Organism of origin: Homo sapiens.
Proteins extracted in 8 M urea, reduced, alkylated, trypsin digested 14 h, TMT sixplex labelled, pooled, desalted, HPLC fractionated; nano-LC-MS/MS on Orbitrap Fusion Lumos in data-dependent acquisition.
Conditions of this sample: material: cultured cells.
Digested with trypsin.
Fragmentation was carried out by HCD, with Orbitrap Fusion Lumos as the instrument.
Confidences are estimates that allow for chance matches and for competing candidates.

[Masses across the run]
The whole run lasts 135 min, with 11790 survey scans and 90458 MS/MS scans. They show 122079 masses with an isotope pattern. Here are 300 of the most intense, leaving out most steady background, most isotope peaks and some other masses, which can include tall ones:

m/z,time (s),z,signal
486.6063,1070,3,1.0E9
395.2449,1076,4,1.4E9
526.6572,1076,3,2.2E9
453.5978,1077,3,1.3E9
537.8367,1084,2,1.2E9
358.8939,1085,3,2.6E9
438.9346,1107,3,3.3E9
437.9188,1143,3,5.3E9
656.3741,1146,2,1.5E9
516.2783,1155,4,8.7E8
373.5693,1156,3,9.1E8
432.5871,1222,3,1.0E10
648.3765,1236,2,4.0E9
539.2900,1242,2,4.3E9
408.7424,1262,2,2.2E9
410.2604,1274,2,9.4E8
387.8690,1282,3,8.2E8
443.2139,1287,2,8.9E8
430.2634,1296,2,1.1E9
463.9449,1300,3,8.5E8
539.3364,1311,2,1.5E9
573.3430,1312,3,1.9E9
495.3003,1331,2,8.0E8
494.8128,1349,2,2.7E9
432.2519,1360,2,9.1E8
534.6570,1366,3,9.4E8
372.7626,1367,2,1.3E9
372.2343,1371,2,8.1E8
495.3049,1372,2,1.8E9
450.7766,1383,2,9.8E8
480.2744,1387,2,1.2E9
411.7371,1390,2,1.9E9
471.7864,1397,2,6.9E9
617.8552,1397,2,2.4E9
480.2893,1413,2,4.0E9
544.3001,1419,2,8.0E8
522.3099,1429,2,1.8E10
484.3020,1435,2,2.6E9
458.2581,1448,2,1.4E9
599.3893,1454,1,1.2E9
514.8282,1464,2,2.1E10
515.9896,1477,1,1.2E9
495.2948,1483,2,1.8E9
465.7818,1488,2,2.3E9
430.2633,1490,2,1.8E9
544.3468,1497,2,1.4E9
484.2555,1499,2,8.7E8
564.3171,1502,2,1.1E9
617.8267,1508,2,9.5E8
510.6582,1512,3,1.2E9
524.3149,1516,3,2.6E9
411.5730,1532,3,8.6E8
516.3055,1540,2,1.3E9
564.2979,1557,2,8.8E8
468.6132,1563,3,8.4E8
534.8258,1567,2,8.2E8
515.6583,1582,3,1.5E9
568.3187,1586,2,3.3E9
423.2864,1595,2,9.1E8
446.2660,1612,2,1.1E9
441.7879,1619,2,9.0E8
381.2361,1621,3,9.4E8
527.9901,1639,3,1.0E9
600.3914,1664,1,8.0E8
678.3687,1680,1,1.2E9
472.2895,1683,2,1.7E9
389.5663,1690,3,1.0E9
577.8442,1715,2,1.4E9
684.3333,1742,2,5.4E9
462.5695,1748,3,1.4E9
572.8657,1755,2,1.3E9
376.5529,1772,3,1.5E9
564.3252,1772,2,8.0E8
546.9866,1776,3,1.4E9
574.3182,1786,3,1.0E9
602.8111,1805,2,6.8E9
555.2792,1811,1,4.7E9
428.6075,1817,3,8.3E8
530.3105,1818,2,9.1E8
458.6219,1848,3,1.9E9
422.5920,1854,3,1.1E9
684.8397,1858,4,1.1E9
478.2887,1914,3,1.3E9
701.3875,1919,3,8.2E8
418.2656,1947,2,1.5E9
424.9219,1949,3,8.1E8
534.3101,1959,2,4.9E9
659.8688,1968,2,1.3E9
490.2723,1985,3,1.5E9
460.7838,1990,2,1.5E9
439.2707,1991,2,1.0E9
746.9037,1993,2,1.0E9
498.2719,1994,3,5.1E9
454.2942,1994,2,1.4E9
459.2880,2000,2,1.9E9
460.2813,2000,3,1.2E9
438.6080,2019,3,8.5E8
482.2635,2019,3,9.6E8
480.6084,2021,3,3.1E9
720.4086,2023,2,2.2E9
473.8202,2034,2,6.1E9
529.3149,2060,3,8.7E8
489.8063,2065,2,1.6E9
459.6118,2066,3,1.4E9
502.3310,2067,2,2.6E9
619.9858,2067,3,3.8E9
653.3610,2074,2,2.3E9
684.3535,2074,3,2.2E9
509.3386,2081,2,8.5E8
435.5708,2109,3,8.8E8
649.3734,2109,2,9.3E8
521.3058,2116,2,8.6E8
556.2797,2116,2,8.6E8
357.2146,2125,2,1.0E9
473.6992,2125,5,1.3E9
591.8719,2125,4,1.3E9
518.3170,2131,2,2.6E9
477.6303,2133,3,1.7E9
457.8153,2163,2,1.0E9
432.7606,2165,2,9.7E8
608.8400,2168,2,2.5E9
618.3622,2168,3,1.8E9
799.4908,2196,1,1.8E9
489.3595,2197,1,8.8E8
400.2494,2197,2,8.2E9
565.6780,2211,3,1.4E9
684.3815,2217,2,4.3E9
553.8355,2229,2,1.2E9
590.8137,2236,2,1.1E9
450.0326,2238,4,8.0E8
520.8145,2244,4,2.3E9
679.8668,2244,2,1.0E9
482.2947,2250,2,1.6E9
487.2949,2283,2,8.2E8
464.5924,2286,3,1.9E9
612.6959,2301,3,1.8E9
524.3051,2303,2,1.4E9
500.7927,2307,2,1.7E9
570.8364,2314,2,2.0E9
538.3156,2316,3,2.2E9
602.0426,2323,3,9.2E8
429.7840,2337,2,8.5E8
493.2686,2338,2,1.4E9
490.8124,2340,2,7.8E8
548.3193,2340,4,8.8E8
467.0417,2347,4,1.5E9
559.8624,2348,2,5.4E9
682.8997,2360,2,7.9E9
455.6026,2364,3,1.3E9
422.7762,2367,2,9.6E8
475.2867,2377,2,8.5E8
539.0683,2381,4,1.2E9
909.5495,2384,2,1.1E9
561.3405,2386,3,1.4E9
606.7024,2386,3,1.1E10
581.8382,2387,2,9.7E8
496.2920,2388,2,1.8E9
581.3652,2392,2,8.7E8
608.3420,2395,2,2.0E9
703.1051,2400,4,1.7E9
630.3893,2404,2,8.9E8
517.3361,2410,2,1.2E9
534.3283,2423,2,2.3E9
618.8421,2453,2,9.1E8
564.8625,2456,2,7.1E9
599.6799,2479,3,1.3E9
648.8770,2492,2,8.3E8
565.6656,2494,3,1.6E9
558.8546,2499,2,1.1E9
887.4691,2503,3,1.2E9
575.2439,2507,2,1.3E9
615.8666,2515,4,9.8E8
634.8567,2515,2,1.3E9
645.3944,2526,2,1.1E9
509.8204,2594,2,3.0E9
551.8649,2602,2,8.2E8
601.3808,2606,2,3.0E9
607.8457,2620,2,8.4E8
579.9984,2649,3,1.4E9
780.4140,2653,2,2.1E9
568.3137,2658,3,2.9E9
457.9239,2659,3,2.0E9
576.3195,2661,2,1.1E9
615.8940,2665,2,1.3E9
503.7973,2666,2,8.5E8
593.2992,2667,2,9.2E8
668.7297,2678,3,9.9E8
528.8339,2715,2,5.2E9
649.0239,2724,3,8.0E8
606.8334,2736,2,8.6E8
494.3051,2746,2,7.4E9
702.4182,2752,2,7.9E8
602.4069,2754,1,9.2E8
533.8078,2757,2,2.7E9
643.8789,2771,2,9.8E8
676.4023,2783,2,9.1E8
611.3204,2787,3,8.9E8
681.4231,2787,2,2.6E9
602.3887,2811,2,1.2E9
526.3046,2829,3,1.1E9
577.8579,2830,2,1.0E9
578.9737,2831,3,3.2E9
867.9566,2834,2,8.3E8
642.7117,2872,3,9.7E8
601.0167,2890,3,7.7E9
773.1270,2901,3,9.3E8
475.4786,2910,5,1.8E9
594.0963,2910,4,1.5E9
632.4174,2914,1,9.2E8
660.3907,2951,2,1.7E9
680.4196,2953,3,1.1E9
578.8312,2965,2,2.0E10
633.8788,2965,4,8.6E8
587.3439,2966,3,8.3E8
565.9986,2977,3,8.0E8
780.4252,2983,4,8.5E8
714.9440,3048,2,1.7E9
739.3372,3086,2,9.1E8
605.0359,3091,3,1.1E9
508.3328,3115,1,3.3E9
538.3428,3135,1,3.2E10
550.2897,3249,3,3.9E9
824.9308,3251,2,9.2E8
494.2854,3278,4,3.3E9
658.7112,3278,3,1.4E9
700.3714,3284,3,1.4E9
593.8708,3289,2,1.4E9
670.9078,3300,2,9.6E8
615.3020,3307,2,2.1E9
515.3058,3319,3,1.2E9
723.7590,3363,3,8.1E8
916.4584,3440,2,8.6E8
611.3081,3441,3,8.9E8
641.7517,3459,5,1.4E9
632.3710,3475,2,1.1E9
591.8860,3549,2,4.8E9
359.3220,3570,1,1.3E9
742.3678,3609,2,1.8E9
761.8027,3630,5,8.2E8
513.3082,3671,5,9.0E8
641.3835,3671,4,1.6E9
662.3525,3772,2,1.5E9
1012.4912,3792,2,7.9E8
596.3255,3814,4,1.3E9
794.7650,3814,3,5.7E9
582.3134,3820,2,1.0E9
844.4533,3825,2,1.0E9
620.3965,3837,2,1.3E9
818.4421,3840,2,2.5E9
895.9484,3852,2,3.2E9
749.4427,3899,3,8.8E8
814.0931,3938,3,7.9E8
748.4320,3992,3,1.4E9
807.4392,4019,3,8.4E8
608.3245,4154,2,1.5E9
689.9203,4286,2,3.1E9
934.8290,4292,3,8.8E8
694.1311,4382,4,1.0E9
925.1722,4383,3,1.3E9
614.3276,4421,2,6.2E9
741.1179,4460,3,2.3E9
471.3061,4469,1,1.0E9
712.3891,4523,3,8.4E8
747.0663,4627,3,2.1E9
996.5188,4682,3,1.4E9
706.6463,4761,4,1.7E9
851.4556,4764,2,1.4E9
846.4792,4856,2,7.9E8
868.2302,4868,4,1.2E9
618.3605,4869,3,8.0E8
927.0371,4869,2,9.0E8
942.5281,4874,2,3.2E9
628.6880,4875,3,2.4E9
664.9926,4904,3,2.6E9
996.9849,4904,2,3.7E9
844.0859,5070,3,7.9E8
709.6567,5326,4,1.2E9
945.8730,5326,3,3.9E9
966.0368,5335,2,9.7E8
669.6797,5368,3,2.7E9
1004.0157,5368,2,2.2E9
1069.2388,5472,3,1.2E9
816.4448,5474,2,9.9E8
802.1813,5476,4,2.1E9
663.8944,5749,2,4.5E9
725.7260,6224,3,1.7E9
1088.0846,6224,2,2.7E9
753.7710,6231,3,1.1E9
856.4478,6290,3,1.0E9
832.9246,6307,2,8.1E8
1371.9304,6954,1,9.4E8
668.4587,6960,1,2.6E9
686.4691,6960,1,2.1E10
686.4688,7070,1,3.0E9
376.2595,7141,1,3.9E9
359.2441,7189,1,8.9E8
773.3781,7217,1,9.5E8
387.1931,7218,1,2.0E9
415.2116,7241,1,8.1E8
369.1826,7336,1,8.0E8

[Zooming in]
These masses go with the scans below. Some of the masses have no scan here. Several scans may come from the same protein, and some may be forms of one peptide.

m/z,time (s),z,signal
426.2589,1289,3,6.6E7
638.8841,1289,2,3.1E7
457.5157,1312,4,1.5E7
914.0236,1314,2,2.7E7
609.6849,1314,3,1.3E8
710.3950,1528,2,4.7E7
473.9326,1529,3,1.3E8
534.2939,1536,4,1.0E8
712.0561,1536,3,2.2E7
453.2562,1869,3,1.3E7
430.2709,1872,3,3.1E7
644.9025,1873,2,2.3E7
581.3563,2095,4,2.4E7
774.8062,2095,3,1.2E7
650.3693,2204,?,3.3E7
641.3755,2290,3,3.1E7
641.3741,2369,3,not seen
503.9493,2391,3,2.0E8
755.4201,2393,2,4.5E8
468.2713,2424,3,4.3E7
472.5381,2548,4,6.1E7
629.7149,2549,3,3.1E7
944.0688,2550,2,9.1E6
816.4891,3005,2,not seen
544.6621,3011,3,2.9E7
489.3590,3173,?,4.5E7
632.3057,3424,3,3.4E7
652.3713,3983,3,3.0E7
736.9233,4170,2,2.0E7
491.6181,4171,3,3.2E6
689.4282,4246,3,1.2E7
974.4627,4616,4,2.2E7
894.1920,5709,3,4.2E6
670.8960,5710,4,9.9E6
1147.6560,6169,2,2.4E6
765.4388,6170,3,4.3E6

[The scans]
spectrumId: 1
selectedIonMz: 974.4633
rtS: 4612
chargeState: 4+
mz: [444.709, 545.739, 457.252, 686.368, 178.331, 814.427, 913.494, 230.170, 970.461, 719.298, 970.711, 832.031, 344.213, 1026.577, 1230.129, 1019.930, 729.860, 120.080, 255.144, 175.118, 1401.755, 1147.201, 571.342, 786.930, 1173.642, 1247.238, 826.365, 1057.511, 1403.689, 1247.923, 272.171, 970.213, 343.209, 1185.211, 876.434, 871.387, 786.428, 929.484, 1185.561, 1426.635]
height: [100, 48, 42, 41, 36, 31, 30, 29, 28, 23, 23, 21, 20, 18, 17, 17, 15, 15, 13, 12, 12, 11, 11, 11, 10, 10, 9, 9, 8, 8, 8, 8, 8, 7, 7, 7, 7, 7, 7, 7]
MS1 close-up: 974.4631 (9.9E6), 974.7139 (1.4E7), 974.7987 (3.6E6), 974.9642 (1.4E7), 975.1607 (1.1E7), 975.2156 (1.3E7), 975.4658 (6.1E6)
Fragment matches: imm. F = 120.080, y1+ = 175.118, tag ion = 230.170, y2-NH3+ = 255.144, y2+ = 272.171, y3+ = 343.209, b1+ = 344.213, y7++ = 444.709, y4+ = 457.252, y9++ = 545.739, b3+ = 571.342, b4+ = 686.368, y12++ = 719.298, a5+ = 786.428, b5+ = 814.427, y21+++ = 832.031, y7-NH3+ = 871.387, b6+ = 913.494, parent-NH3++++ = 970.213, parent-NH3++++ isotope = 970.461, parent-NH3++++ 2nd isotope = 970.711, y17++ = 1019.930, b7+ = 1026.577, b8+ = 1173.642, b10+ = 1401.755, y24-NH3++ = 1426.635
Rank 1: (+229.16)-NLNDQVLFIDQGNRPLFEDMTDSDC(+57.02)RDNAPR (prob. 99%)

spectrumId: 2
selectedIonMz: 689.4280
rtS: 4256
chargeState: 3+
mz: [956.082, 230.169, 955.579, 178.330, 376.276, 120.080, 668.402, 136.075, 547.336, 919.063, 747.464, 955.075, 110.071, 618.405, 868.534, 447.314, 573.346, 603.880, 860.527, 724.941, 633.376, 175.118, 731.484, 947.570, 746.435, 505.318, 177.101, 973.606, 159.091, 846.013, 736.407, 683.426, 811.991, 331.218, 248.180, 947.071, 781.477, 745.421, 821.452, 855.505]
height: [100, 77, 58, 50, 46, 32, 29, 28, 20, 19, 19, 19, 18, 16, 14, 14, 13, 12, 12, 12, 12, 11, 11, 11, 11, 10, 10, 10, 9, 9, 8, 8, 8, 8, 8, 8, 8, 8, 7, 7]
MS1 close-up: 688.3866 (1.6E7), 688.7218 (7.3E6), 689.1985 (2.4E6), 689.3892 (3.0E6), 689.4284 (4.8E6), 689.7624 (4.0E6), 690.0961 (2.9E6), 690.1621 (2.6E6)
Fragment matches: imm. Y = 136.075, tag ion = 230.169, b1+ = 331.218, y1+ = 376.276, y2+ = 505.318, b5++ = 547.336, b3+ = 573.346, b6++ = 603.880, y3+ = 618.405, b7++ = 668.402, parent-H2O+++ = 683.426, b8++ = 724.941, y4+ = 731.484, b4+ = 736.407, y8++ = 747.464, b9++ = 781.477, y9++ = 811.991, b10++ = 846.013, y5+ = 860.527, y10++ = 868.534, y6+ = 973.606
Rank 1: (+229.16)-TLEYK(+229.16)IEILEK(+229.16) (prob. 99%)

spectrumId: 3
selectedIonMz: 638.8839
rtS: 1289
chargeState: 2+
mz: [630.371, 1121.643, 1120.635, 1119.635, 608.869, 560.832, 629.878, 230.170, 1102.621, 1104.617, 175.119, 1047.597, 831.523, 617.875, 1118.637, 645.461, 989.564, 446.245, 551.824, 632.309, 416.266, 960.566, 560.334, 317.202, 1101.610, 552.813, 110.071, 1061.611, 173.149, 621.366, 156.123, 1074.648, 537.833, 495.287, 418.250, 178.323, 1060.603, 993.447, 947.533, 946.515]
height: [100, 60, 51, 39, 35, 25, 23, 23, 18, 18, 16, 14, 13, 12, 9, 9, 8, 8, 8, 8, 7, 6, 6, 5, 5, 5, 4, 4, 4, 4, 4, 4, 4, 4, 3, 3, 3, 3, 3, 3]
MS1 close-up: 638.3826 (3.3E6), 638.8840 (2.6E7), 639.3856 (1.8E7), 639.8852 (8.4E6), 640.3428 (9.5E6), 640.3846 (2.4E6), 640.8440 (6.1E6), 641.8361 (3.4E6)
Fragment matches: y1+ = 175.119, tag ion = 230.170, b1+ = 317.202, y5++ = 416.266, a2+ = 418.250, b2+ = 446.245, b5++ = 495.287, b6++ = 551.824, parent-H2O++ = 629.878, parent-NH3++ = 630.371, b4+ = 632.309, y3+ = 645.461, y5+ = 831.523, y6+ = 960.566, b5+ = 989.564
Rank 1: (+229.16)-SEGEK(+229.16)IR (prob. 95%)

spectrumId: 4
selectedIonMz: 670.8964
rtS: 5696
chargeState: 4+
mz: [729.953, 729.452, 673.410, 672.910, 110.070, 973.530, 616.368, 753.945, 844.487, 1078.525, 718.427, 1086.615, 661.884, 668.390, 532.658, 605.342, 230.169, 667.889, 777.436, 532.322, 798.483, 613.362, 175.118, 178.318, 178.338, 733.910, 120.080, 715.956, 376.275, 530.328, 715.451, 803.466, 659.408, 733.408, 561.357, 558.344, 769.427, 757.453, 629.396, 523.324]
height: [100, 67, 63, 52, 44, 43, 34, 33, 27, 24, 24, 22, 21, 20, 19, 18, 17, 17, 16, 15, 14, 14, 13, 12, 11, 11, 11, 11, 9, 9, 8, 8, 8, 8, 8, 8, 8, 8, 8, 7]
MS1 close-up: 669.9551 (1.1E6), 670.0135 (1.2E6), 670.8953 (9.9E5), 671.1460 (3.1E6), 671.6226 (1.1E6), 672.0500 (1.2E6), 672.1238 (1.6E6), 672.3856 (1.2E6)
Fragment matches: imm. H = 110.070, y1+ = 175.118, tag ion = 230.169, y4+ = 530.328, b10+++ = 532.322, b10+++ isotope = 532.658, b7++ = 616.368, y5+ = 629.396, b8++ = 672.910, int(VK(+229.16)SE) = 673.410, b9++ = 729.452, b9++ isotope = 729.953, y6+ = 757.453, y7+ = 844.487, y8+ = 973.530, y9+ = 1086.615
Rank 1: (+229.16)-TDLVK(+229.16)SELLHIESQVELLR (prob. 99%)

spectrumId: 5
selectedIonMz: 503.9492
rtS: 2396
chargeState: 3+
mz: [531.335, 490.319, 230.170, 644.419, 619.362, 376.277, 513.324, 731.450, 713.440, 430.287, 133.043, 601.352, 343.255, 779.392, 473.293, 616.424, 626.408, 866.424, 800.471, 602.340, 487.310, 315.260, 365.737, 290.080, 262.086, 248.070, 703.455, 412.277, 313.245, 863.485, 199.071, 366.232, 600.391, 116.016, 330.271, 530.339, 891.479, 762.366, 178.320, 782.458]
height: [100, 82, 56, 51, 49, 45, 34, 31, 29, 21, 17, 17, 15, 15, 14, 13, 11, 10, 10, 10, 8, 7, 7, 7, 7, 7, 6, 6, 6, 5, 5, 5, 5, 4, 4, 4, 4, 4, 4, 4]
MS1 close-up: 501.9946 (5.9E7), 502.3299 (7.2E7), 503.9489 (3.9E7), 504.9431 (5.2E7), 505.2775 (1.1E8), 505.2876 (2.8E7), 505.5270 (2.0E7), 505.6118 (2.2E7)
Fragment matches: imm. C(cam) = 133.043, tag ion = 230.170, int(SC(+57.02)) = 248.070, int(C(+57.02)E-CO) = 262.086, int(C(+57.02)E) = 290.080, a1+ = 315.260, b1+ = 343.255, y1+ = 376.277, b2-H2O+ = 412.277, b2+ = 430.287, y2-NH3+ = 473.293, y2+ = 490.319, b3-H2O+ = 513.324, b3+ = 531.335, y3-H2O+ = 601.352, y3-NH3+ = 602.340, a4+ = 616.424, y3+ = 619.362, b4-H2O+ = 626.408, b4+ = 644.419, a5+ = 703.455, b5-H2O+ = 713.440, b5+ = 731.450, y4-NH3+ = 762.366, y4+ = 779.392, a6+ = 863.485, y5+ = 866.424, b6+ = 891.479
Rank 1: (+229.16)-ISTLSC(+57.02)ENK(+229.16) (prob. 99%)

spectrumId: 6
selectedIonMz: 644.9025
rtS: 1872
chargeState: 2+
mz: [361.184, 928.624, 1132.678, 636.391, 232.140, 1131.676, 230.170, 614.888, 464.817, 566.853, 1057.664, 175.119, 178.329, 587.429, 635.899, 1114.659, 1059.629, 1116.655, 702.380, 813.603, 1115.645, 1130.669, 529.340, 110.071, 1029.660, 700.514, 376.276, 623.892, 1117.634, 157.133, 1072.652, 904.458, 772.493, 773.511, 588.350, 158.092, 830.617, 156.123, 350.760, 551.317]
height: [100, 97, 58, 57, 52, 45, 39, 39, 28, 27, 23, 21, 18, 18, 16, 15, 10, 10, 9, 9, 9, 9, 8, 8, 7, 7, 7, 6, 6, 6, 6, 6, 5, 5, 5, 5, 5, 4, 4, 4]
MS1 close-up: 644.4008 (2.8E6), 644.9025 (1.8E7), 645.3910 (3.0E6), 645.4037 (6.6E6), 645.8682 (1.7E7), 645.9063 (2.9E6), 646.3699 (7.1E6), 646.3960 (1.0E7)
Fragment matches: y1-NH3+ = 158.092, y1+ = 175.119, tag ion = 230.170, y2+ = 232.140, y3+ = 361.184, b4++ = 464.817, b5++ = 529.340, b1+ = 587.429, parent-H2O++ = 635.899, parent-NH3++ = 636.391, b2+ = 700.514, y6+ = 702.380, b3+ = 813.603, b4+ = 928.624, b5+ = 1057.664
Rank 1: (+229.16)-K(+229.16)LLDEGR (prob. 99%)

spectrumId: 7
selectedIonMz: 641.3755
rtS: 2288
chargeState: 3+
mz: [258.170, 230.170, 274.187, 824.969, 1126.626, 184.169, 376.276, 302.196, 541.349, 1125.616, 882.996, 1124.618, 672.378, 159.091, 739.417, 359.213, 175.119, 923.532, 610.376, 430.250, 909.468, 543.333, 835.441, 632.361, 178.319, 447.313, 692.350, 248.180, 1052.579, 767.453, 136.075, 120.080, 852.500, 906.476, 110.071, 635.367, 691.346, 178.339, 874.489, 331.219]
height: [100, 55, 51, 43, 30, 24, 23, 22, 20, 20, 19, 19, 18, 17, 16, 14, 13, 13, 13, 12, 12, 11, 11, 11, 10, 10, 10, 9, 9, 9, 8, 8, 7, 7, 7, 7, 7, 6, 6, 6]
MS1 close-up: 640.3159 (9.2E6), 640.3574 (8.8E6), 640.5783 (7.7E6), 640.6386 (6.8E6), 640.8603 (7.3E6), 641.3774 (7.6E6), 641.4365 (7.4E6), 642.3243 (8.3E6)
Fragment matches: imm. F = 120.080, y1+ = 175.119, tag ion = 230.170, y2+ = 274.187, parent-H2O+++ = 635.367, b9++ = 767.453, b10++ = 824.969
Rank 1: (+229.16)-KLFNLSK(+229.16)EDDVR (prob. 30%) / K(+229.16)LFNLSK(+229.16)EDDVR (prob. 20%)

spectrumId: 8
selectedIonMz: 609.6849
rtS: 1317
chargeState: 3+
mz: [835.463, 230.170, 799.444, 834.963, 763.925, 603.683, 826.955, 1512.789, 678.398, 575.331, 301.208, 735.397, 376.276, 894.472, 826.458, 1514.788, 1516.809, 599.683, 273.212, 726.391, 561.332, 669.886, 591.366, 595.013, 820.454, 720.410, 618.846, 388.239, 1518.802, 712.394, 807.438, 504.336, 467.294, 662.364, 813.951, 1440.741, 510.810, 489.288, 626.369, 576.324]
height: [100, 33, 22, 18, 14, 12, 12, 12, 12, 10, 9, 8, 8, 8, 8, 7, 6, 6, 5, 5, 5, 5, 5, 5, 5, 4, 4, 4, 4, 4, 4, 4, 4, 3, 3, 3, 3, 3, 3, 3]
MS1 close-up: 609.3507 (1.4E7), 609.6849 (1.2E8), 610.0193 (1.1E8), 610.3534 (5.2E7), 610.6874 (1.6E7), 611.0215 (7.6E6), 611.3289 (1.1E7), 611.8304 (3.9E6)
Fragment matches: tag ion = 230.170, a1+ = 273.212, b1+ = 301.208, y1+ = 376.276, b2+ = 388.239, b5++ = 467.294, b3+ = 489.288, y2+ = 504.336, b6++ = 510.810, b7++ = 575.331, b4+ = 576.324, y3+ = 591.366, parent-H2O+++ = 603.683, b8++ = 618.846, y7++ = 626.369, b9++ = 662.364, y8++ = 669.886, y4+ = 678.398, y9++ = 720.410, b10++ = 726.391, y10++ = 763.925, y5+ = 807.438, y6+ = 894.472
Rank 1: (+229.16)-ASTSK(+229.16)SESSQK(+229.16) (prob. 99%)

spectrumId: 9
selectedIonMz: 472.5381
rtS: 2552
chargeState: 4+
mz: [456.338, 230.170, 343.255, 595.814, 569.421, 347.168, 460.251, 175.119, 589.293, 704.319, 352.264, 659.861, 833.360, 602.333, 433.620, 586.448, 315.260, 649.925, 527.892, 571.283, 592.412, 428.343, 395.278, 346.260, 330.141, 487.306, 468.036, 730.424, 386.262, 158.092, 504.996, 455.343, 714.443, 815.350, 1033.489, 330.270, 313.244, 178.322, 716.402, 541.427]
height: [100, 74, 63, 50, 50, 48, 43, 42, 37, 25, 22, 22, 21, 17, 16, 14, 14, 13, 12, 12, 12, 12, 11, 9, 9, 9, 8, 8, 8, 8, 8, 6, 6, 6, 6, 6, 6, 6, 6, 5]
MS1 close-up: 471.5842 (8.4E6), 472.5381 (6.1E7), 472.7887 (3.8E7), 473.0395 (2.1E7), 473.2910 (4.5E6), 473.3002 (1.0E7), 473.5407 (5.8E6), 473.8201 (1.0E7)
Fragment matches: y1-NH3+ = 158.092, y1+ = 175.119, tag ion = 230.170, y3-NH3+ = 330.141, y3+ = 347.168, b5+++ = 352.264, b6+++ = 395.278, b7+++ = 433.620, y4+ = 460.251, parent-H2O++++ = 468.036, int(K(+229.16)E) = 487.306, b5++ = 527.892, y5-H2O+ = 571.283, y5+ = 589.293, b6++ = 592.412, y8++ = 595.814, int(K(+229.16)ED) = 602.333, b7++ = 649.925, y6+ = 704.319, b8++ = 714.443, y7-H2O+ = 815.350, y7+ = 833.360
Rank 1: LILK(+229.16)K(+229.16)EDELGDR (prob. 99%)

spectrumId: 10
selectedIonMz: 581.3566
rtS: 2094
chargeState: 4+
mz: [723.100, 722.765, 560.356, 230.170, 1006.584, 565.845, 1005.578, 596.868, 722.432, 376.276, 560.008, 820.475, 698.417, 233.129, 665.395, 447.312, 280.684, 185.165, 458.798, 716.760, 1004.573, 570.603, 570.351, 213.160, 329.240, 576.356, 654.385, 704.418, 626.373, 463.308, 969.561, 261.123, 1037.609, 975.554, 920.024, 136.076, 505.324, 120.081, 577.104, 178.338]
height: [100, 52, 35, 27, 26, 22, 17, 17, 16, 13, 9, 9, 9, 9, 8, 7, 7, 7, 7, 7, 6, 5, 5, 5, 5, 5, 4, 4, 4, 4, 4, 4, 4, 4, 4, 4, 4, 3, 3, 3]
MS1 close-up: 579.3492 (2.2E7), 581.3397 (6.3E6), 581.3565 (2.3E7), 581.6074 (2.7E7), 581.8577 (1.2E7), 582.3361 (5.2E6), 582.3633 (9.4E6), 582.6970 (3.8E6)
Fragment matches: tag ion = 230.170, b1+ = 329.240, y1+ = 376.276, y2+ = 447.312, b4++ = 458.798, b6++ = 565.845, y3+ = 576.356, parent-NH3++++ = 577.104, y7++ = 596.868, y8++ = 654.385, y12+++ = 665.395
Rank 1: (+229.16)-VTK(+229.16)EVDATSK(+229.16)EAK(+229.16) (prob. 99%)

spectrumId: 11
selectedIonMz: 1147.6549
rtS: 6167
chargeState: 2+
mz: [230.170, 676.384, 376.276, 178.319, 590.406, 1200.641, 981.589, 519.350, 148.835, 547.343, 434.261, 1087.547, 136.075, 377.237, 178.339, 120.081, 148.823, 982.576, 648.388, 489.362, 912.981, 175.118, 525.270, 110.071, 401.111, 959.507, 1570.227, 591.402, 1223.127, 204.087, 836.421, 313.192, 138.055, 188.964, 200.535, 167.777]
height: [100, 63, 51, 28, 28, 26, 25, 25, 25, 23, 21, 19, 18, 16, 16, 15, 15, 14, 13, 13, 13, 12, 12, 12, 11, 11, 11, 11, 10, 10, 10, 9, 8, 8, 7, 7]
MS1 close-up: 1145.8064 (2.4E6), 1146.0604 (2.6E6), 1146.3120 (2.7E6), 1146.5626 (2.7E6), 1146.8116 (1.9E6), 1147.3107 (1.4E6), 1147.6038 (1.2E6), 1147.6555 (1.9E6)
Fragment matches: imm. F = 120.081, imm. Y = 136.075, tag ion = 230.170, y1+ = 376.276, b1+ = 377.237, b2+ = 434.261, y2+ = 489.362, a3+ = 519.350, int(PNAEL) = 525.270, b3+ = 547.343, y3+ = 590.406, a4+ = 648.388, b4+ = 676.384, y6+ = 981.589, b8+ = 1087.547, b9+ = 1200.641
Rank 1: (+229.16)-FGIEPNAELIYEVTLK(+229.16) (prob. 99%)

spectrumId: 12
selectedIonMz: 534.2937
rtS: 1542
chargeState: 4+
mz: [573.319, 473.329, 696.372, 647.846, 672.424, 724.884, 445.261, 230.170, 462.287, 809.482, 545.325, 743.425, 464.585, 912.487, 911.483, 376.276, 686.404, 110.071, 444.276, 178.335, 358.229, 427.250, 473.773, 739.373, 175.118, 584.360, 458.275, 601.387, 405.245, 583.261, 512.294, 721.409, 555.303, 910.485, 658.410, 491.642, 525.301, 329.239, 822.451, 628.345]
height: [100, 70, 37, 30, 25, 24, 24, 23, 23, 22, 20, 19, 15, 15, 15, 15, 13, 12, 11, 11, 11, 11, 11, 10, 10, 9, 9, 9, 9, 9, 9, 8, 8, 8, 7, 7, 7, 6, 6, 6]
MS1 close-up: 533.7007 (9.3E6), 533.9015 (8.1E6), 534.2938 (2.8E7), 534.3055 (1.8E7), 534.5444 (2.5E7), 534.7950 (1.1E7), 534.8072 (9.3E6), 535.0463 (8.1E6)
Fragment matches: imm. H = 110.071, tag ion = 230.170, b2+ = 358.229, y1+ = 376.276, y5++ = 405.245, b3-H2O+ = 427.250, b3+ = 445.261, y10+++ = 464.585, y2+ = 473.329, y6++ = 473.773, a4+ = 545.325, b4-H2O+ = 555.303, b4+ = 573.319, int(PGYQH) = 583.261, y3-NH3+ = 584.360, y3+ = 601.387, y9++ = 647.846, a5+ = 658.410, y4+ = 672.424, b5+ = 686.404, y10++ = 696.372, y11++ = 724.884, b6+ = 743.425, y5+ = 809.482
Rank 1: (+229.16)-AGSQLGPGYQHHAQPK(+229.16) (prob. 99%)

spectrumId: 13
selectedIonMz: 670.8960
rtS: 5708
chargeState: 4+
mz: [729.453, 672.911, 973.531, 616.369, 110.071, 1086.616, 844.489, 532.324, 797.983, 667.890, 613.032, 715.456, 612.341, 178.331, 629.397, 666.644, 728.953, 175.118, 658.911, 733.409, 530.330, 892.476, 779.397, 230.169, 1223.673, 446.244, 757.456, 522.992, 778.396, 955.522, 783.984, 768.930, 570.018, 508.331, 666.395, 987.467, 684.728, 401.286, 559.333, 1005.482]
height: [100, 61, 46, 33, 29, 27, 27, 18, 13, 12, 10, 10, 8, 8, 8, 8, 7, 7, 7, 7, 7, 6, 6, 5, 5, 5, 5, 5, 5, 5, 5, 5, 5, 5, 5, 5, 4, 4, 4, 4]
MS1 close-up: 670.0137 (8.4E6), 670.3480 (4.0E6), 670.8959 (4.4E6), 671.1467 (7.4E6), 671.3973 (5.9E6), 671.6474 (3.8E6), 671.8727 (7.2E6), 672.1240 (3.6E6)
Same precursor as scan 4 and at about the same time. Recurring here: that scan's b10+++, y1+, y4+, y5+, y6+, y7+, y8+ and y9+.
Fragment matches: imm. H = 110.071, y1+ = 175.118, tag ion = 230.169, y3+ = 401.286, b2+ = 446.244, b5++ = 508.331, y4+ = 530.330, b10+++ = 532.324, b3+ = 559.333, b11+++ = 570.018, y10++ = 612.341, b12+++ = 613.032, b7++ = 616.369, y5+ = 629.397, parent-H2O++++ = 666.395, parent-NH3++++ = 666.644, b8++ = 672.911, b14+++ = 684.728, b9++ = 729.453, y6+ = 757.456, b10++ = 797.983, y7+ = 844.489, y8-H2O+ = 955.522, y8+ = 973.531, y9+ = 1086.616, y10+ = 1223.673
Rank 1: (+229.16)-TDLVK(+229.16)SELLHIESQVELLR (prob. 99%)

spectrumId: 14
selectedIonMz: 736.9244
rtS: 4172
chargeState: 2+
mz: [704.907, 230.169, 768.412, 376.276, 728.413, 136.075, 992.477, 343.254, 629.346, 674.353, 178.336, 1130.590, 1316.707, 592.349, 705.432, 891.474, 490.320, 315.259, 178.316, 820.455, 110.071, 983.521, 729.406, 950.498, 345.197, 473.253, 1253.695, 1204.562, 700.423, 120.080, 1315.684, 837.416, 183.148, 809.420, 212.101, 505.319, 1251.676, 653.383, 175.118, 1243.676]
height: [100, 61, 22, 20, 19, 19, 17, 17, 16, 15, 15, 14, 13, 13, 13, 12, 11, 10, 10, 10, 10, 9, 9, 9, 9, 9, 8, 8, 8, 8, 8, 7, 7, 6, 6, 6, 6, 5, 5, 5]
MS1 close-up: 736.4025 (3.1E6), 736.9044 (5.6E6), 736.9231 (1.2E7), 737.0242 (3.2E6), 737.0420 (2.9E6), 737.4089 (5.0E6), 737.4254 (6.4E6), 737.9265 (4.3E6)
Fragment matches: imm. F = 120.080, imm. Y = 136.075, tag ion = 230.169, a1+ = 315.259, b1+ = 343.254, y1+ = 376.276, b2+ = 490.320, y2+ = 505.319, y3+ = 592.349, b3+ = 653.383, y4+ = 705.432, parent-NH3++ = 728.413, b4+ = 768.412, y5+ = 820.455, y6+ = 983.521, y7+ = 1130.590
Rank 1: (+229.16)-LFYDISEK(+229.16) (prob. 99%)

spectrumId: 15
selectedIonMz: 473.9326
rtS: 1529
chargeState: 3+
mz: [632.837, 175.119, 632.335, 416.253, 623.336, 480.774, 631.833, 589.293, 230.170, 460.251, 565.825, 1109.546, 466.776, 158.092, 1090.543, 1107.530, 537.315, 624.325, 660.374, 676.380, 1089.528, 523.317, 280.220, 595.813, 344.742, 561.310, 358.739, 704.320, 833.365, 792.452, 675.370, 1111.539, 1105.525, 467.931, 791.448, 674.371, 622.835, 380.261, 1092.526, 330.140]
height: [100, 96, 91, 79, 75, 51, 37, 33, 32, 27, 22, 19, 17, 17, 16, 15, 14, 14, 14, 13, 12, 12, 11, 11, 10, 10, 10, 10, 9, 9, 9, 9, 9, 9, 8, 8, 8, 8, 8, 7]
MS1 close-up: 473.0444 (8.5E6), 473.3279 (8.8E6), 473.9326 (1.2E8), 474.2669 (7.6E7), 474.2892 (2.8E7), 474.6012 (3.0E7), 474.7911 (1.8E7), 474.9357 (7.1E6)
Against scan 9, the neutral mass is about 467.35 Da lighter. The peaks in common include that scan's y1+, y4+, y5+, y6+ and y7+. Shifted by that mass, divided by the ion's charge: that scan's b6++ to 358.739 (b2++ here), b7++ to 416.253 (b3++ here), b8++ to 480.774 (b4++ here).
Fragment matches: y1-NH3+ = 158.092, y1+ = 175.119, tag ion = 230.170, y3-NH3+ = 330.140, b2++ = 358.739, b3++ = 416.253, y4+ = 460.251, parent-H2O+++ = 467.931, b4++ = 480.774, b5++ = 537.315, b6++ = 565.825, y5+ = 589.293, b7++ = 623.336, y6+ = 704.320, y7+ = 833.365
Rank 1: (+229.16)-K(+229.16)EDELGDR (prob. 99%)

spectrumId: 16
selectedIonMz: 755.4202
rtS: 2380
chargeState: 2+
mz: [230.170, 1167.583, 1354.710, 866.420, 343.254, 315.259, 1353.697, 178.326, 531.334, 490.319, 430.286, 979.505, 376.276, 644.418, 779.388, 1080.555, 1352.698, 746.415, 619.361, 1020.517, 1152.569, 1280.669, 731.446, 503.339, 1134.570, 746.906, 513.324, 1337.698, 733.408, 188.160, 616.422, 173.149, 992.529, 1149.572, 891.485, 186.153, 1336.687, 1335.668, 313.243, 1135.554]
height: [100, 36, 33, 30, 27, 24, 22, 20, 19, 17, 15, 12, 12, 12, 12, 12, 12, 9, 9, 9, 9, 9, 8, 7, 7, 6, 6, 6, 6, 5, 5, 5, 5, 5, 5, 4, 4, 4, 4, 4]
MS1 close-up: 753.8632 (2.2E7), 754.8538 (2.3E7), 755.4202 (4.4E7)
The same neutral mass as scan 5, at another charge and at about the same time. Shared peaks include scan 5's b4+, b5+, b6+, y1+, y2+, y3+, y4+ and y5+.
Fragment matches: tag ion = 230.170, a1+ = 315.259, b1+ = 343.254, y1+ = 376.276, b2+ = 430.286, y2+ = 490.319, a3+ = 503.339, b3-H2O+ = 513.324, b3+ = 531.334, a4+ = 616.422, y3+ = 619.361, b4+ = 644.418, b5+ = 731.446, parent-H2O++ = 746.415, parent-NH3++ = 746.906, y4+ = 779.388, y5+ = 866.420, b6+ = 891.485, y6+ = 979.505, a7+ = 992.529, b7+ = 1020.517, y7+ = 1080.555, b8+ = 1134.570, y8-H2O+ = 1149.572, y8+ = 1167.583
Rank 1: (+229.16)-ISTLSC(+57.02)ENK(+229.16) (prob. 99%)

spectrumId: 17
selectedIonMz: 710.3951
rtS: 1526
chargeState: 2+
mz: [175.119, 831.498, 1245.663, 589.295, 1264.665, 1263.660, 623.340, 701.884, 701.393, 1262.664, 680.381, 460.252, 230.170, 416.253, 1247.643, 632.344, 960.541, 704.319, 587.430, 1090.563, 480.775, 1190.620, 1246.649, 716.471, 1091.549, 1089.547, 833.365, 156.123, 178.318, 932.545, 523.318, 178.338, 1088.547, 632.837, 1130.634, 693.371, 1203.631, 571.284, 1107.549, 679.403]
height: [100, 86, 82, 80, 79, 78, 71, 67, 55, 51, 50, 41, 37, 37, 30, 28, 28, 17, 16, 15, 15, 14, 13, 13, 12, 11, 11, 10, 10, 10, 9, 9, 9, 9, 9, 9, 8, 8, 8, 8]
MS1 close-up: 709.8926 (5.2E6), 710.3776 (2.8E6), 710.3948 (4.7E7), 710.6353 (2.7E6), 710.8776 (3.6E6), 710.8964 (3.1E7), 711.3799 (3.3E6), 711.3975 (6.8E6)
The same neutral mass as scan 15, in a different charge state and at about the same time. Recurring here: scan 15's b4++, b7++, y1+, y4+, y5+, y6+ and y7+.
Fragment matches: y1+ = 175.119, tag ion = 230.170, y4+ = 460.252, b4++ = 480.775, y5-H2O+ = 571.284, b1+ = 587.430, y5+ = 589.295, b7++ = 623.340, parent-H2O++ = 701.393, parent-NH3++ = 701.884, y6+ = 704.319, b2+ = 716.471, b3+ = 831.498, y7+ = 833.365, a4+ = 932.545, b4+ = 960.541, b7+ = 1245.663
Rank 1: (+229.16)-K(+229.16)EDELGDR (prob. 99%)

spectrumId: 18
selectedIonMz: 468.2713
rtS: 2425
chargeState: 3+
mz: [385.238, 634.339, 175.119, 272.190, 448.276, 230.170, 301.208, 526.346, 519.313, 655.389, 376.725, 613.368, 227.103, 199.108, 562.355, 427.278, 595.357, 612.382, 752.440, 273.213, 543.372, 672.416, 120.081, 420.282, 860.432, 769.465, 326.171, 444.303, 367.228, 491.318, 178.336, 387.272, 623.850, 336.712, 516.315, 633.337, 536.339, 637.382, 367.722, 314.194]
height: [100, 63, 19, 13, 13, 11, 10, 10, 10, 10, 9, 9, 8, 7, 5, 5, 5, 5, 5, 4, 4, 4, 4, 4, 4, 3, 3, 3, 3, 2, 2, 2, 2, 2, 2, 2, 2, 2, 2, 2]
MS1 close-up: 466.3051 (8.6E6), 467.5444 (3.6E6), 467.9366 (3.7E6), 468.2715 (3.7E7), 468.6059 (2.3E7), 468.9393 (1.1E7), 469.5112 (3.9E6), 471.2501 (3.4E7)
Fragment matches: imm. F = 120.081, y1+ = 175.119, int(PE-CO) = 199.108, int(PE) = 227.103, tag ion = 230.170, y4++ = 272.190, a1+ = 273.213, b1+ = 301.208, y2-NH3+ = 314.194, int(PEV) = 326.171, y5++ = 336.712, y6-NH3++ = 376.725, y6++ = 385.238, a2+ = 420.282, y3-NH3+ = 427.278, y3+ = 444.303, b2+ = 448.276, a3+ = 491.318, b3+ = 519.313, y4-NH3+ = 526.346, y4+ = 543.372, int(PEVLR) = 595.357, b4+ = 634.339, y5-NH3+ = 655.389, y5+ = 672.416, y6-NH3+ = 752.440, y6+ = 769.465, b6+ = 860.432
Rank 1: (+229.16)-AFADPEVLRR (prob. 99%)

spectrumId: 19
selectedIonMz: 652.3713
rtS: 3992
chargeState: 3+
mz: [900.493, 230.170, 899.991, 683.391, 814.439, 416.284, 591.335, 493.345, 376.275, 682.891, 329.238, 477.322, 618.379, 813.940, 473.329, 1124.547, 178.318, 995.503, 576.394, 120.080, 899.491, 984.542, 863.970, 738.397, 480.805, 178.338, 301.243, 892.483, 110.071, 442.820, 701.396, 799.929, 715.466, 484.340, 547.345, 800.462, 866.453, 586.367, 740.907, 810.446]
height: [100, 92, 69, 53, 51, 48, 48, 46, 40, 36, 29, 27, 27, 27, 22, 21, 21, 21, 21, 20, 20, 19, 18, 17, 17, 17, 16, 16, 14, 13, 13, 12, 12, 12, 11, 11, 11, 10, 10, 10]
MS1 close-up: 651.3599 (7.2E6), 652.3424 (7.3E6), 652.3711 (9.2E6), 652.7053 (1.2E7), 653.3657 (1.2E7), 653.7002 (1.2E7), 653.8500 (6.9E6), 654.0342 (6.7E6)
Fragment matches: imm. F = 120.080, tag ion = 230.170, a1+ = 301.243, b1+ = 329.238, y1+ = 376.275, y5++ = 416.284, y2+ = 477.322, y6++ = 480.805, y3+ = 576.394, b3+ = 591.335, y10++ = 682.891, y10++ isotope = 683.391, y4-NH3+ = 715.466, b4+ = 738.397, y12++ = 813.940, y12++ isotope = 814.439, b6+ = 866.453, b7+ = 995.503, b8+ = 1124.547
Rank 1: (+229.16)-VFDFAGEEVRVTK(+229.16) (prob. 99%)
Probably mixed in: (+229.16)-K(+229.16)ILATPPQEDAPSVDIANIR/4 at m/z 652.38, with y5+ = 586.367, y6+ = 701.396, y7+ = 800.462, y9+ = 984.542

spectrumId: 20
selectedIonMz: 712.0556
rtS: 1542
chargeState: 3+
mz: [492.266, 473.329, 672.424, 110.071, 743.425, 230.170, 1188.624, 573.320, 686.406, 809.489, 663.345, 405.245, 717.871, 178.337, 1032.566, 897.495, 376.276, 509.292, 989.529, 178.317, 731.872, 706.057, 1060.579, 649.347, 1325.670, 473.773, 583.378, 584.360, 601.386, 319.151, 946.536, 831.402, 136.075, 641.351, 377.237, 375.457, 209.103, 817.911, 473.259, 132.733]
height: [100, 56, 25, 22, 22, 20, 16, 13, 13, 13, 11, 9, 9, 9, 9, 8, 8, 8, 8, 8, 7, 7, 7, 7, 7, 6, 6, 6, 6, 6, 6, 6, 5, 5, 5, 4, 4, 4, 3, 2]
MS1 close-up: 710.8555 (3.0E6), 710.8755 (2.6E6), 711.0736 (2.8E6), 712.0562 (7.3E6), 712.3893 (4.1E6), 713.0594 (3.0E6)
Same neutral mass as scan 12, in a different charge state and at about the same time. Shared peaks include scan 12's b6+, y1+, y2+, y3+, y4+, y5+, y5++ and y6++.
Fragment matches: imm. H = 110.071, imm. Y = 136.075, int(HA) = 209.103, tag ion = 230.170, y1+ = 376.276, y5++ = 405.245, y2+ = 473.329, y6++ = 473.773, b4+ = 573.320, y3-H2O+ = 583.378, y3-NH3+ = 584.360, y3+ = 601.386, b11++ = 663.345, y4+ = 672.424, b5+ = 686.406, parent-H2O+++ = 706.057, b12++ = 731.872, b6+ = 743.425, y5+ = 809.489, b8+ = 897.495, y6+ = 946.536, a9+ = 1032.566, b9+ = 1060.579, b10+ = 1188.624, b11+ = 1325.670
Rank 1: (+229.16)-AGSQLGPGYQHHAQPK(+229.16) (prob. 99%)

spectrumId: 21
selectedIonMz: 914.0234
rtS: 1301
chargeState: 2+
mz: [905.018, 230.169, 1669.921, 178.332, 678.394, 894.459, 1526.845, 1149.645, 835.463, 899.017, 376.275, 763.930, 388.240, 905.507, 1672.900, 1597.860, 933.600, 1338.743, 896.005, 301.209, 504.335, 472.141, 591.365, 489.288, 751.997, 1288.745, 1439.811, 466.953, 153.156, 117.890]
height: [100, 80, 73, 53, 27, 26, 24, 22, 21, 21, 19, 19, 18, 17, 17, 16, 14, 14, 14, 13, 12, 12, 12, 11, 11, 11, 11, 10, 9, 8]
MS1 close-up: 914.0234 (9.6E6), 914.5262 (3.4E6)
Same neutral mass as scan 8, at another charge and at about the same time. The peaks in common include that scan's b2+, b3+, y1+, y2+, y3+, y4+, y6+ and y10++.
Fragment matches: tag ion = 230.169, b1+ = 301.209, y1+ = 376.275, b2+ = 388.240, b3+ = 489.288, y2+ = 504.335, y3+ = 591.365, y4+ = 678.394, y10++ = 763.930, y6+ = 894.459, parent-H2O++ = 905.018, parent-NH3++ = 905.507, b7+ = 1149.645, y8+ = 1338.743, y9+ = 1439.811, y10+ = 1526.845
Rank 1: (+229.16)-ASTSK(+229.16)SESSQK(+229.16) (prob. 99%)

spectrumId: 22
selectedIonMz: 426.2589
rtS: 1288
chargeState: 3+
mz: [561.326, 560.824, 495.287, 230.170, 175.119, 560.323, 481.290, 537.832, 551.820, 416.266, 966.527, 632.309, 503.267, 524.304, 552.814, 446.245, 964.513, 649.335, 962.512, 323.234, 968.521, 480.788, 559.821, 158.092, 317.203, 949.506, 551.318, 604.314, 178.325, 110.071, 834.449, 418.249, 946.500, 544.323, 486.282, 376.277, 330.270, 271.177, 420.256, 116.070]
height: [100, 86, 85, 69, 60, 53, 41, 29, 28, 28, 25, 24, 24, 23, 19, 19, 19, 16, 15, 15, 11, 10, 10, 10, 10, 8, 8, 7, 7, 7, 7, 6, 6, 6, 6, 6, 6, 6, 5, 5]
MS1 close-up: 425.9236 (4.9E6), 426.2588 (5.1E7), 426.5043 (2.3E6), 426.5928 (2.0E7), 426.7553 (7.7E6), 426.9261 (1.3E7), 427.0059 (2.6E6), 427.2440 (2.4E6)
The same neutral mass as scan 3, at another charge and at about the same time. Recurring here: scan 3's b1+, b2+, b4+, b5++, y1+ and y5++.
Fragment matches: y1-NH3+ = 158.092, y1+ = 175.119, tag ion = 230.170, y2-NH3+ = 271.177, b1+ = 317.203, y3++ = 323.234, y5++ = 416.266, a2+ = 418.249, parent-H2O+++ = 420.256, b2+ = 446.245, y6++ = 480.788, b5-H2O++ = 486.282, b5++ = 495.287, b3+ = 503.267, a4+ = 604.314, b4+ = 632.309
Rank 1: (+229.16)-SEGEK(+229.16)IR (prob. 99%)

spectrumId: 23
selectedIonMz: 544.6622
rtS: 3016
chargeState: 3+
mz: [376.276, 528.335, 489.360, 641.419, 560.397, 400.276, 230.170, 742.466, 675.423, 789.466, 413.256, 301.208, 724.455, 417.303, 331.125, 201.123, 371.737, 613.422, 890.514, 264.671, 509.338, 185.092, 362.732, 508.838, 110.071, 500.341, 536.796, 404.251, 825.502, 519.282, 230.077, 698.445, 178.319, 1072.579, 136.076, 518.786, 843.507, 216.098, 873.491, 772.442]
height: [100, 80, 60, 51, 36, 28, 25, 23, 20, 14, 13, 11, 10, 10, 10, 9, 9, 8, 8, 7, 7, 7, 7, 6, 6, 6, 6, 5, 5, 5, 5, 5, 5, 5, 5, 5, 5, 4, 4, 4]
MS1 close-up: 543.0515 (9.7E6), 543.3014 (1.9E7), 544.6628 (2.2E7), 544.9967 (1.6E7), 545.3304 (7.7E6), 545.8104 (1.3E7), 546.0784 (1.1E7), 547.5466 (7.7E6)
Fragment matches: int(TN) = 216.098, int(ND) = 230.077, tag ion = 230.170, b1+ = 301.208, int(TND) = 331.125, y1+ = 376.276, b2+ = 400.276, y2+ = 489.360, a3+ = 500.341, b3+ = 528.335, y3+ = 560.397, a4+ = 613.422, b4+ = 641.419, y4+ = 675.423, b5-H2O+ = 724.455, b5+ = 742.466, y5-NH3+ = 772.442, y5+ = 789.466, b6-H2O+ = 825.502, b6+ = 843.507, y6-NH3+ = 873.491, y6+ = 890.514, b8+ = 1072.579
Rank 1: (+229.16)-AVQLTTNDAIK(+229.16) (prob. 99%)

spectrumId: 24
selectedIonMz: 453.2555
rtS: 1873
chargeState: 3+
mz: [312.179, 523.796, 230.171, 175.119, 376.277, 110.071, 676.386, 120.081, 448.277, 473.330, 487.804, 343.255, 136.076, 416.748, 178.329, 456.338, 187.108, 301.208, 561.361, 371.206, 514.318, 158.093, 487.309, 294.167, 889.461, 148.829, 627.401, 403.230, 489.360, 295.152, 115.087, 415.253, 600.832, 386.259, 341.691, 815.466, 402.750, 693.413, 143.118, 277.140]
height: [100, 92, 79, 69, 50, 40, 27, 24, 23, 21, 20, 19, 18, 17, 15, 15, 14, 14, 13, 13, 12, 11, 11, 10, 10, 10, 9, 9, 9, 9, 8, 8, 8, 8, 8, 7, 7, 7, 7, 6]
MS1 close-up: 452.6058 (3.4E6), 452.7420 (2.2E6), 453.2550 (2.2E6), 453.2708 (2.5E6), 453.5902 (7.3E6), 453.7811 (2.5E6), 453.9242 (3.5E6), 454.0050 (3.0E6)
Fragment matches: imm. H = 110.071, imm. F = 120.081, y1-NH3+ = 158.093, y1+ = 175.119, tag ion = 230.171, y2-H2O+ = 294.167, y2-NH3+ = 295.152, b1+ = 301.208, y2+ = 312.179, y5++ = 341.691, int(DRV) = 371.206, b5++ = 416.748, b2+ = 448.277, b7++ = 523.796, b3+ = 561.361, b4+ = 676.386, b5-NH3+ = 815.466
Rank 1: (+229.16)-AFLDRVDHR (prob. 99%)

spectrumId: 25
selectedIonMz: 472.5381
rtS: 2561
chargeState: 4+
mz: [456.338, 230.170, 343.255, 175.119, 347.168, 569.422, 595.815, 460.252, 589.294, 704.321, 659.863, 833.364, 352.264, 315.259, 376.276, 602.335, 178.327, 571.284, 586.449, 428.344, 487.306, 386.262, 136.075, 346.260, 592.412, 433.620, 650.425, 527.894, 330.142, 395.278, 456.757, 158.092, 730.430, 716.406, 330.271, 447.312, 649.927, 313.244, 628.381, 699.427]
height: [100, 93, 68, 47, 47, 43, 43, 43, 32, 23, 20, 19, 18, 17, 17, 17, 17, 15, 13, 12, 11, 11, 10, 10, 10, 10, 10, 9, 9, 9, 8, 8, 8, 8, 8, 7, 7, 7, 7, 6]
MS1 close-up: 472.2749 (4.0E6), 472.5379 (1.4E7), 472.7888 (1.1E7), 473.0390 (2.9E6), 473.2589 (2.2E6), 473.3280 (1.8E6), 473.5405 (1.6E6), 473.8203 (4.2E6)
The same precursor as scan 9 and at about the same time. Shared peaks include that scan's b7+++, y1+, y3+, y4+, y5+, y6+, y7+ and y8++.
Fragment matches: y1-NH3+ = 158.092, y1+ = 175.119, tag ion = 230.170, y3-NH3+ = 330.142, y3+ = 347.168, b5+++ = 352.264, b6+++ = 395.278, b7+++ = 433.620, y4+ = 460.252, b5++ = 527.894, y5-H2O+ = 571.284, y5+ = 589.294, b6++ = 592.412, y8++ = 595.815, int(K(+229.16)ED) = 602.335, b7++ = 649.927, b7++ isotope = 650.425, y6+ = 704.321, y7+ = 833.364
Rank 1: LILK(+229.16)K(+229.16)EDELGDR (prob. 99%)

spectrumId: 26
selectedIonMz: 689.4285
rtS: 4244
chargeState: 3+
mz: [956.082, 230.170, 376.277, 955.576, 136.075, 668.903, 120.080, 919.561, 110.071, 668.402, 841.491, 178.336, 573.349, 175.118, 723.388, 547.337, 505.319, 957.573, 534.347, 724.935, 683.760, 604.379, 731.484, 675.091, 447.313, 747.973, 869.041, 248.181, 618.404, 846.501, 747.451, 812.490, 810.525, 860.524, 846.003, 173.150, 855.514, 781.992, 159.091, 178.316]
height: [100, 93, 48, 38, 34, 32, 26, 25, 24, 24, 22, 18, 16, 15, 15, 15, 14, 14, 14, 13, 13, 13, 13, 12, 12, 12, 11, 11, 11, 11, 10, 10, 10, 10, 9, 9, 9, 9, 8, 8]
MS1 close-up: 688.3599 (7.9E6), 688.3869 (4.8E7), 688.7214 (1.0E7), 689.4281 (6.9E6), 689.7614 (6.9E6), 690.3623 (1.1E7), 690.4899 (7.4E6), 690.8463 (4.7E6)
Same precursor as scan 2 and at about the same time. The peaks in common include scan 2's b7++, b8++, b10++, y1+, y2+, y3+, y4+ and y5+.
Fragment matches: imm. Y = 136.075, tag ion = 230.170, y1+ = 376.277, y2+ = 505.319, b5++ = 547.337, b3+ = 573.349, y3+ = 618.404, b7++ = 668.402, b7++ isotope = 668.903, parent-NH3+++ = 683.760, b8++ = 724.935, y4+ = 731.484, b10++ = 846.003, b10++ isotope = 846.501, y5+ = 860.524
Rank 1: (+229.16)-TLEYK(+229.16)IEILEK(+229.16) (prob. 99%)

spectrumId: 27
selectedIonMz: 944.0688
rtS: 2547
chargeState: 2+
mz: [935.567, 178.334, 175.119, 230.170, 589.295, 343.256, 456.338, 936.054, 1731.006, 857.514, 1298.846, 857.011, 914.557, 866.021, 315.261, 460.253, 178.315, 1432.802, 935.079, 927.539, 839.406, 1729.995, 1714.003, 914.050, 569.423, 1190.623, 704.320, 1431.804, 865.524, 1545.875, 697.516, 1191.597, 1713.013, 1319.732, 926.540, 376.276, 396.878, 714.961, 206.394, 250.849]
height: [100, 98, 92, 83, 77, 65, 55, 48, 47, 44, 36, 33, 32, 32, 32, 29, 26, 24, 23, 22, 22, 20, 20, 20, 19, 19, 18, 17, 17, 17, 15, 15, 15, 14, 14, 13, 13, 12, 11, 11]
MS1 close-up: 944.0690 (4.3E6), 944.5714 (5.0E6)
Same neutral mass as scan 9, at another charge and at about the same time. Recurring here: scan 9's y1+, y4+, y5+ and y6+.
Fragment matches: y1+ = 175.119, tag ion = 230.170, y4+ = 460.253, y5+ = 589.295, b4+ = 697.516, y6+ = 704.320, b11++ = 857.011, b11++ isotope = 857.514, parent-NH3++ = 935.567, y8+ = 1190.623, b7+ = 1298.846, b11+ = 1713.013, b11+ isotope = 1714.003
Rank 1: LILK(+229.16)K(+229.16)EDELGDR (prob. 75%)

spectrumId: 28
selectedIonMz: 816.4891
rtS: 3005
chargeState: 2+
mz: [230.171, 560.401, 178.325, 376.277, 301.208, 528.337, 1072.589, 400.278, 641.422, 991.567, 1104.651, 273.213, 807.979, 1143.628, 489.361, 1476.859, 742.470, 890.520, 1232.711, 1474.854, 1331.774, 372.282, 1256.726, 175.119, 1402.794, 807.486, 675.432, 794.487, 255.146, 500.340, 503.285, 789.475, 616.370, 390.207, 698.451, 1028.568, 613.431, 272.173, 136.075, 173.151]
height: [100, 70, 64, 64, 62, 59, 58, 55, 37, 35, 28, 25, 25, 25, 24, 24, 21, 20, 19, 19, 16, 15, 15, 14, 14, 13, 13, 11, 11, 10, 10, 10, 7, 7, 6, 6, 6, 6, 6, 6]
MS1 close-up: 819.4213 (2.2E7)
Same neutral mass as scan 23, in a different charge state and at about the same time. Shared peaks include scan 23's b5+, b8+, y1+, y2+, y3+, y4+, y5+ and y6+.
Fragment matches: tag ion = 230.171, a1+ = 273.213, b1+ = 301.208, a2+ = 372.282, y1+ = 376.277, b2+ = 400.278, y2+ = 489.361, a3+ = 500.340, b3+ = 528.337, y3+ = 560.401, a4+ = 613.431, b4+ = 641.422, y4+ = 675.432, b5+ = 742.470, y5+ = 789.475, parent-H2O++ = 807.486, parent-NH3++ = 807.979, y6+ = 890.520, y7+ = 991.567, b8+ = 1072.589, y8+ = 1104.651, b9+ = 1143.628, y9+ = 1232.711, y10+ = 1331.774
Rank 1: (+229.16)-AVQLTTNDAIK(+229.16) (prob. 99%)

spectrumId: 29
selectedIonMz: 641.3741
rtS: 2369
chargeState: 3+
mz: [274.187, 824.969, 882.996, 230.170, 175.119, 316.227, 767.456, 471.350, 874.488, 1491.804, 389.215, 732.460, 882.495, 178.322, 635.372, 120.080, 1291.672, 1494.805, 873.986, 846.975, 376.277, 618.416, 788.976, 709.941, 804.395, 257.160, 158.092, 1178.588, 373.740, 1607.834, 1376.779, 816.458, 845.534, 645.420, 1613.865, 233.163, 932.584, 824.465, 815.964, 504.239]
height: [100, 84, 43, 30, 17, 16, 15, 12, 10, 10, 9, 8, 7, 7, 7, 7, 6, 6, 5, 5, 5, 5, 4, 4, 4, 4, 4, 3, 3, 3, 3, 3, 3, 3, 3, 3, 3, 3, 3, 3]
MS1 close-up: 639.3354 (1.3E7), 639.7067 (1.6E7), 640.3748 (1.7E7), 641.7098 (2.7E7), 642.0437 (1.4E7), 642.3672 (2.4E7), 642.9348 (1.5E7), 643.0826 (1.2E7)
Fragment matches: imm. F = 120.080, y1-NH3+ = 158.092, y1+ = 175.119, tag ion = 230.170, y2-NH3+ = 257.160, y2+ = 274.187, y3+ = 389.215, b2+ = 471.350, y4+ = 504.239, b3+ = 618.416, parent-H2O+++ = 635.372, b7++ = 645.420, b8++ = 709.941, b4+ = 732.460, b9++ = 767.456, b10-H2O++ = 815.964, b10-NH3++ = 816.458, b10++ = 824.969, b5+ = 845.534, b6+ = 932.584
Rank 1: (+229.16)-KLFNLSK(+229.16)EDDVR (prob. 80%) / K(+229.16)LFNLSK(+229.16)EDDVR (prob. 20%)

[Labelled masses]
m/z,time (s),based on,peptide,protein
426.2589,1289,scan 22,(+229.16)-SEGEK(+229.16)IR,GABARAP
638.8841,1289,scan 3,(+229.16)-SEGEK(+229.16)IR,GABARAP
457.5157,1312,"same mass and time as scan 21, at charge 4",(+229.16)-ASTSK(+229.16)SESSQK(+229.16),RPS6
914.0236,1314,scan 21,(+229.16)-ASTSK(+229.16)SESSQK(+229.16),RPS6
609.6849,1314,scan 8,(+229.16)-ASTSK(+229.16)SESSQK(+229.16),RPS6
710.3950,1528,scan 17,(+229.16)-K(+229.16)EDELGDR,IL18
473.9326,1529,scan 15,(+229.16)-K(+229.16)EDELGDR,IL18
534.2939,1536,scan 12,(+229.16)-AGSQLGPGYQHHAQPK(+229.16),KIF23
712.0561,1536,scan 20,(+229.16)-AGSQLGPGYQHHAQPK(+229.16),KIF23
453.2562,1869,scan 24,(+229.16)-AFLDRVDHR,CFDP1
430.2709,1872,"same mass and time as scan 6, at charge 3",(+229.16)-K(+229.16)LLDEGR,ANKHD1
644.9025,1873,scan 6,(+229.16)-K(+229.16)LLDEGR,ANKHD1
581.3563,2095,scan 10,(+229.16)-VTK(+229.16)EVDATSK(+229.16)EAK(+229.16),CFDP1
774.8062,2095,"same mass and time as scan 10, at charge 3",(+229.16)-VTK(+229.16)EVDATSK(+229.16)EAK(+229.16),CFDP1
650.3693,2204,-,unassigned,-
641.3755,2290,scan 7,(+229.16)-KLFNLSK(+229.16)EDDVR (only a guess),"RPS6, if the peptide is right"
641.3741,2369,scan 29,(+229.16)-KLFNLSK(+229.16)EDDVR (site uncertain),RPS6
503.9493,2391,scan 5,(+229.16)-ISTLSC(+57.02)ENK(+229.16),IL18
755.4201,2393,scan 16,(+229.16)-ISTLSC(+57.02)ENK(+229.16),IL18
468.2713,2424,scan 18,(+229.16)-AFADPEVLRR,ANKHD1 (or a close relative)
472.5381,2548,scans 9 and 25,LILK(+229.16)K(+229.16)EDELGDR,IL18
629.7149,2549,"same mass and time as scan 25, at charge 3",LILK(+229.16)K(+229.16)EDELGDR,IL18
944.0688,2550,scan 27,LILK(+229.16)K(+229.16)EDELGDR (uncertain),"IL18, if the peptide is right"
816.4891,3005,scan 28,(+229.16)-AVQLTTNDAIK(+229.16),MTRR
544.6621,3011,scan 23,(+229.16)-AVQLTTNDAIK(+229.16),MTRR
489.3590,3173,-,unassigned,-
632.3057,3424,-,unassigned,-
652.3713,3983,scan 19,(+229.16)-VFDFAGEEVRVTK(+229.16),CFDP1
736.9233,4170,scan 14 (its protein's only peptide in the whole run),(+229.16)-LFYDISEK(+229.16),P3H2 (rests on one peptide)
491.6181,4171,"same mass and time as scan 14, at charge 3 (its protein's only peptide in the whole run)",(+229.16)-LFYDISEK(+229.16),P3H2 (rests on one peptide)
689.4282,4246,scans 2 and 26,(+229.16)-TLEYK(+229.16)IEILEK(+229.16),KIF23
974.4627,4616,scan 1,(+229.16)-NLNDQVLFIDQGNRPLFEDMTDSDC(+57.02)RDNAPR,IL18
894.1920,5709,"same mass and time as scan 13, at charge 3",(+229.16)-TDLVK(+229.16)SELLHIESQVELLR,MTRR
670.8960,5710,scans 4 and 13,(+229.16)-TDLVK(+229.16)SELLHIESQVELLR,MTRR
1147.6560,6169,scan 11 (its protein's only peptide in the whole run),(+229.16)-FGIEPNAELIYEVTLK(+229.16),FKBP5 (rests on one peptide)
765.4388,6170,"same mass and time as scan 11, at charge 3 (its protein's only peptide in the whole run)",(+229.16)-FGIEPNAELIYEVTLK(+229.16),FKBP5 (rests on one peptide)

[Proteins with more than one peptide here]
- Scans 1, 5, 9, 15, 16, 17 and 25: 4 peptides of Interleukin-18 (IL18, Q14116). These scans cover residues 50-80, 107-115 and 172-183 of its 193 residues. Scan 27 may belong here too.
- Scans 2, 12, 20 and 26: 2 peptides of Kinesin-like protein KIF23 (KIF23, Q02241). These scans cover residues 567-577 and 941-956 of its 960 residues.
- Scans 4, 13, 23 and 28: 2 peptides of Methionine synthase reductase (MTRR, Q9UBK8). These scans cover residues 177-195 and 281-291 of its 698 residues.
- Scans 6 and 18: 2 peptides of Ankyrin repeat and KH domain-containing protein 1 (ANKHD1, Q8IWZ3). These scans cover residues 165-174 and 223-229 of its 2542 residues. 1 of the peptides could also come from a close relative.
- Scans 8, 21 and 29: 2 peptides of Small ribosomal subunit protein eS6 (RPS6, P62753). These scans cover residues 143-154 and 239-249 of its 249 residues. Scan 7 may belong here too.
- Scans 10, 19 and 24: 3 peptides of Craniofacial development protein 1 (CFDP1, Q9UEE9). These scans cover residues 168-190 and 276-284 of its 299 residues.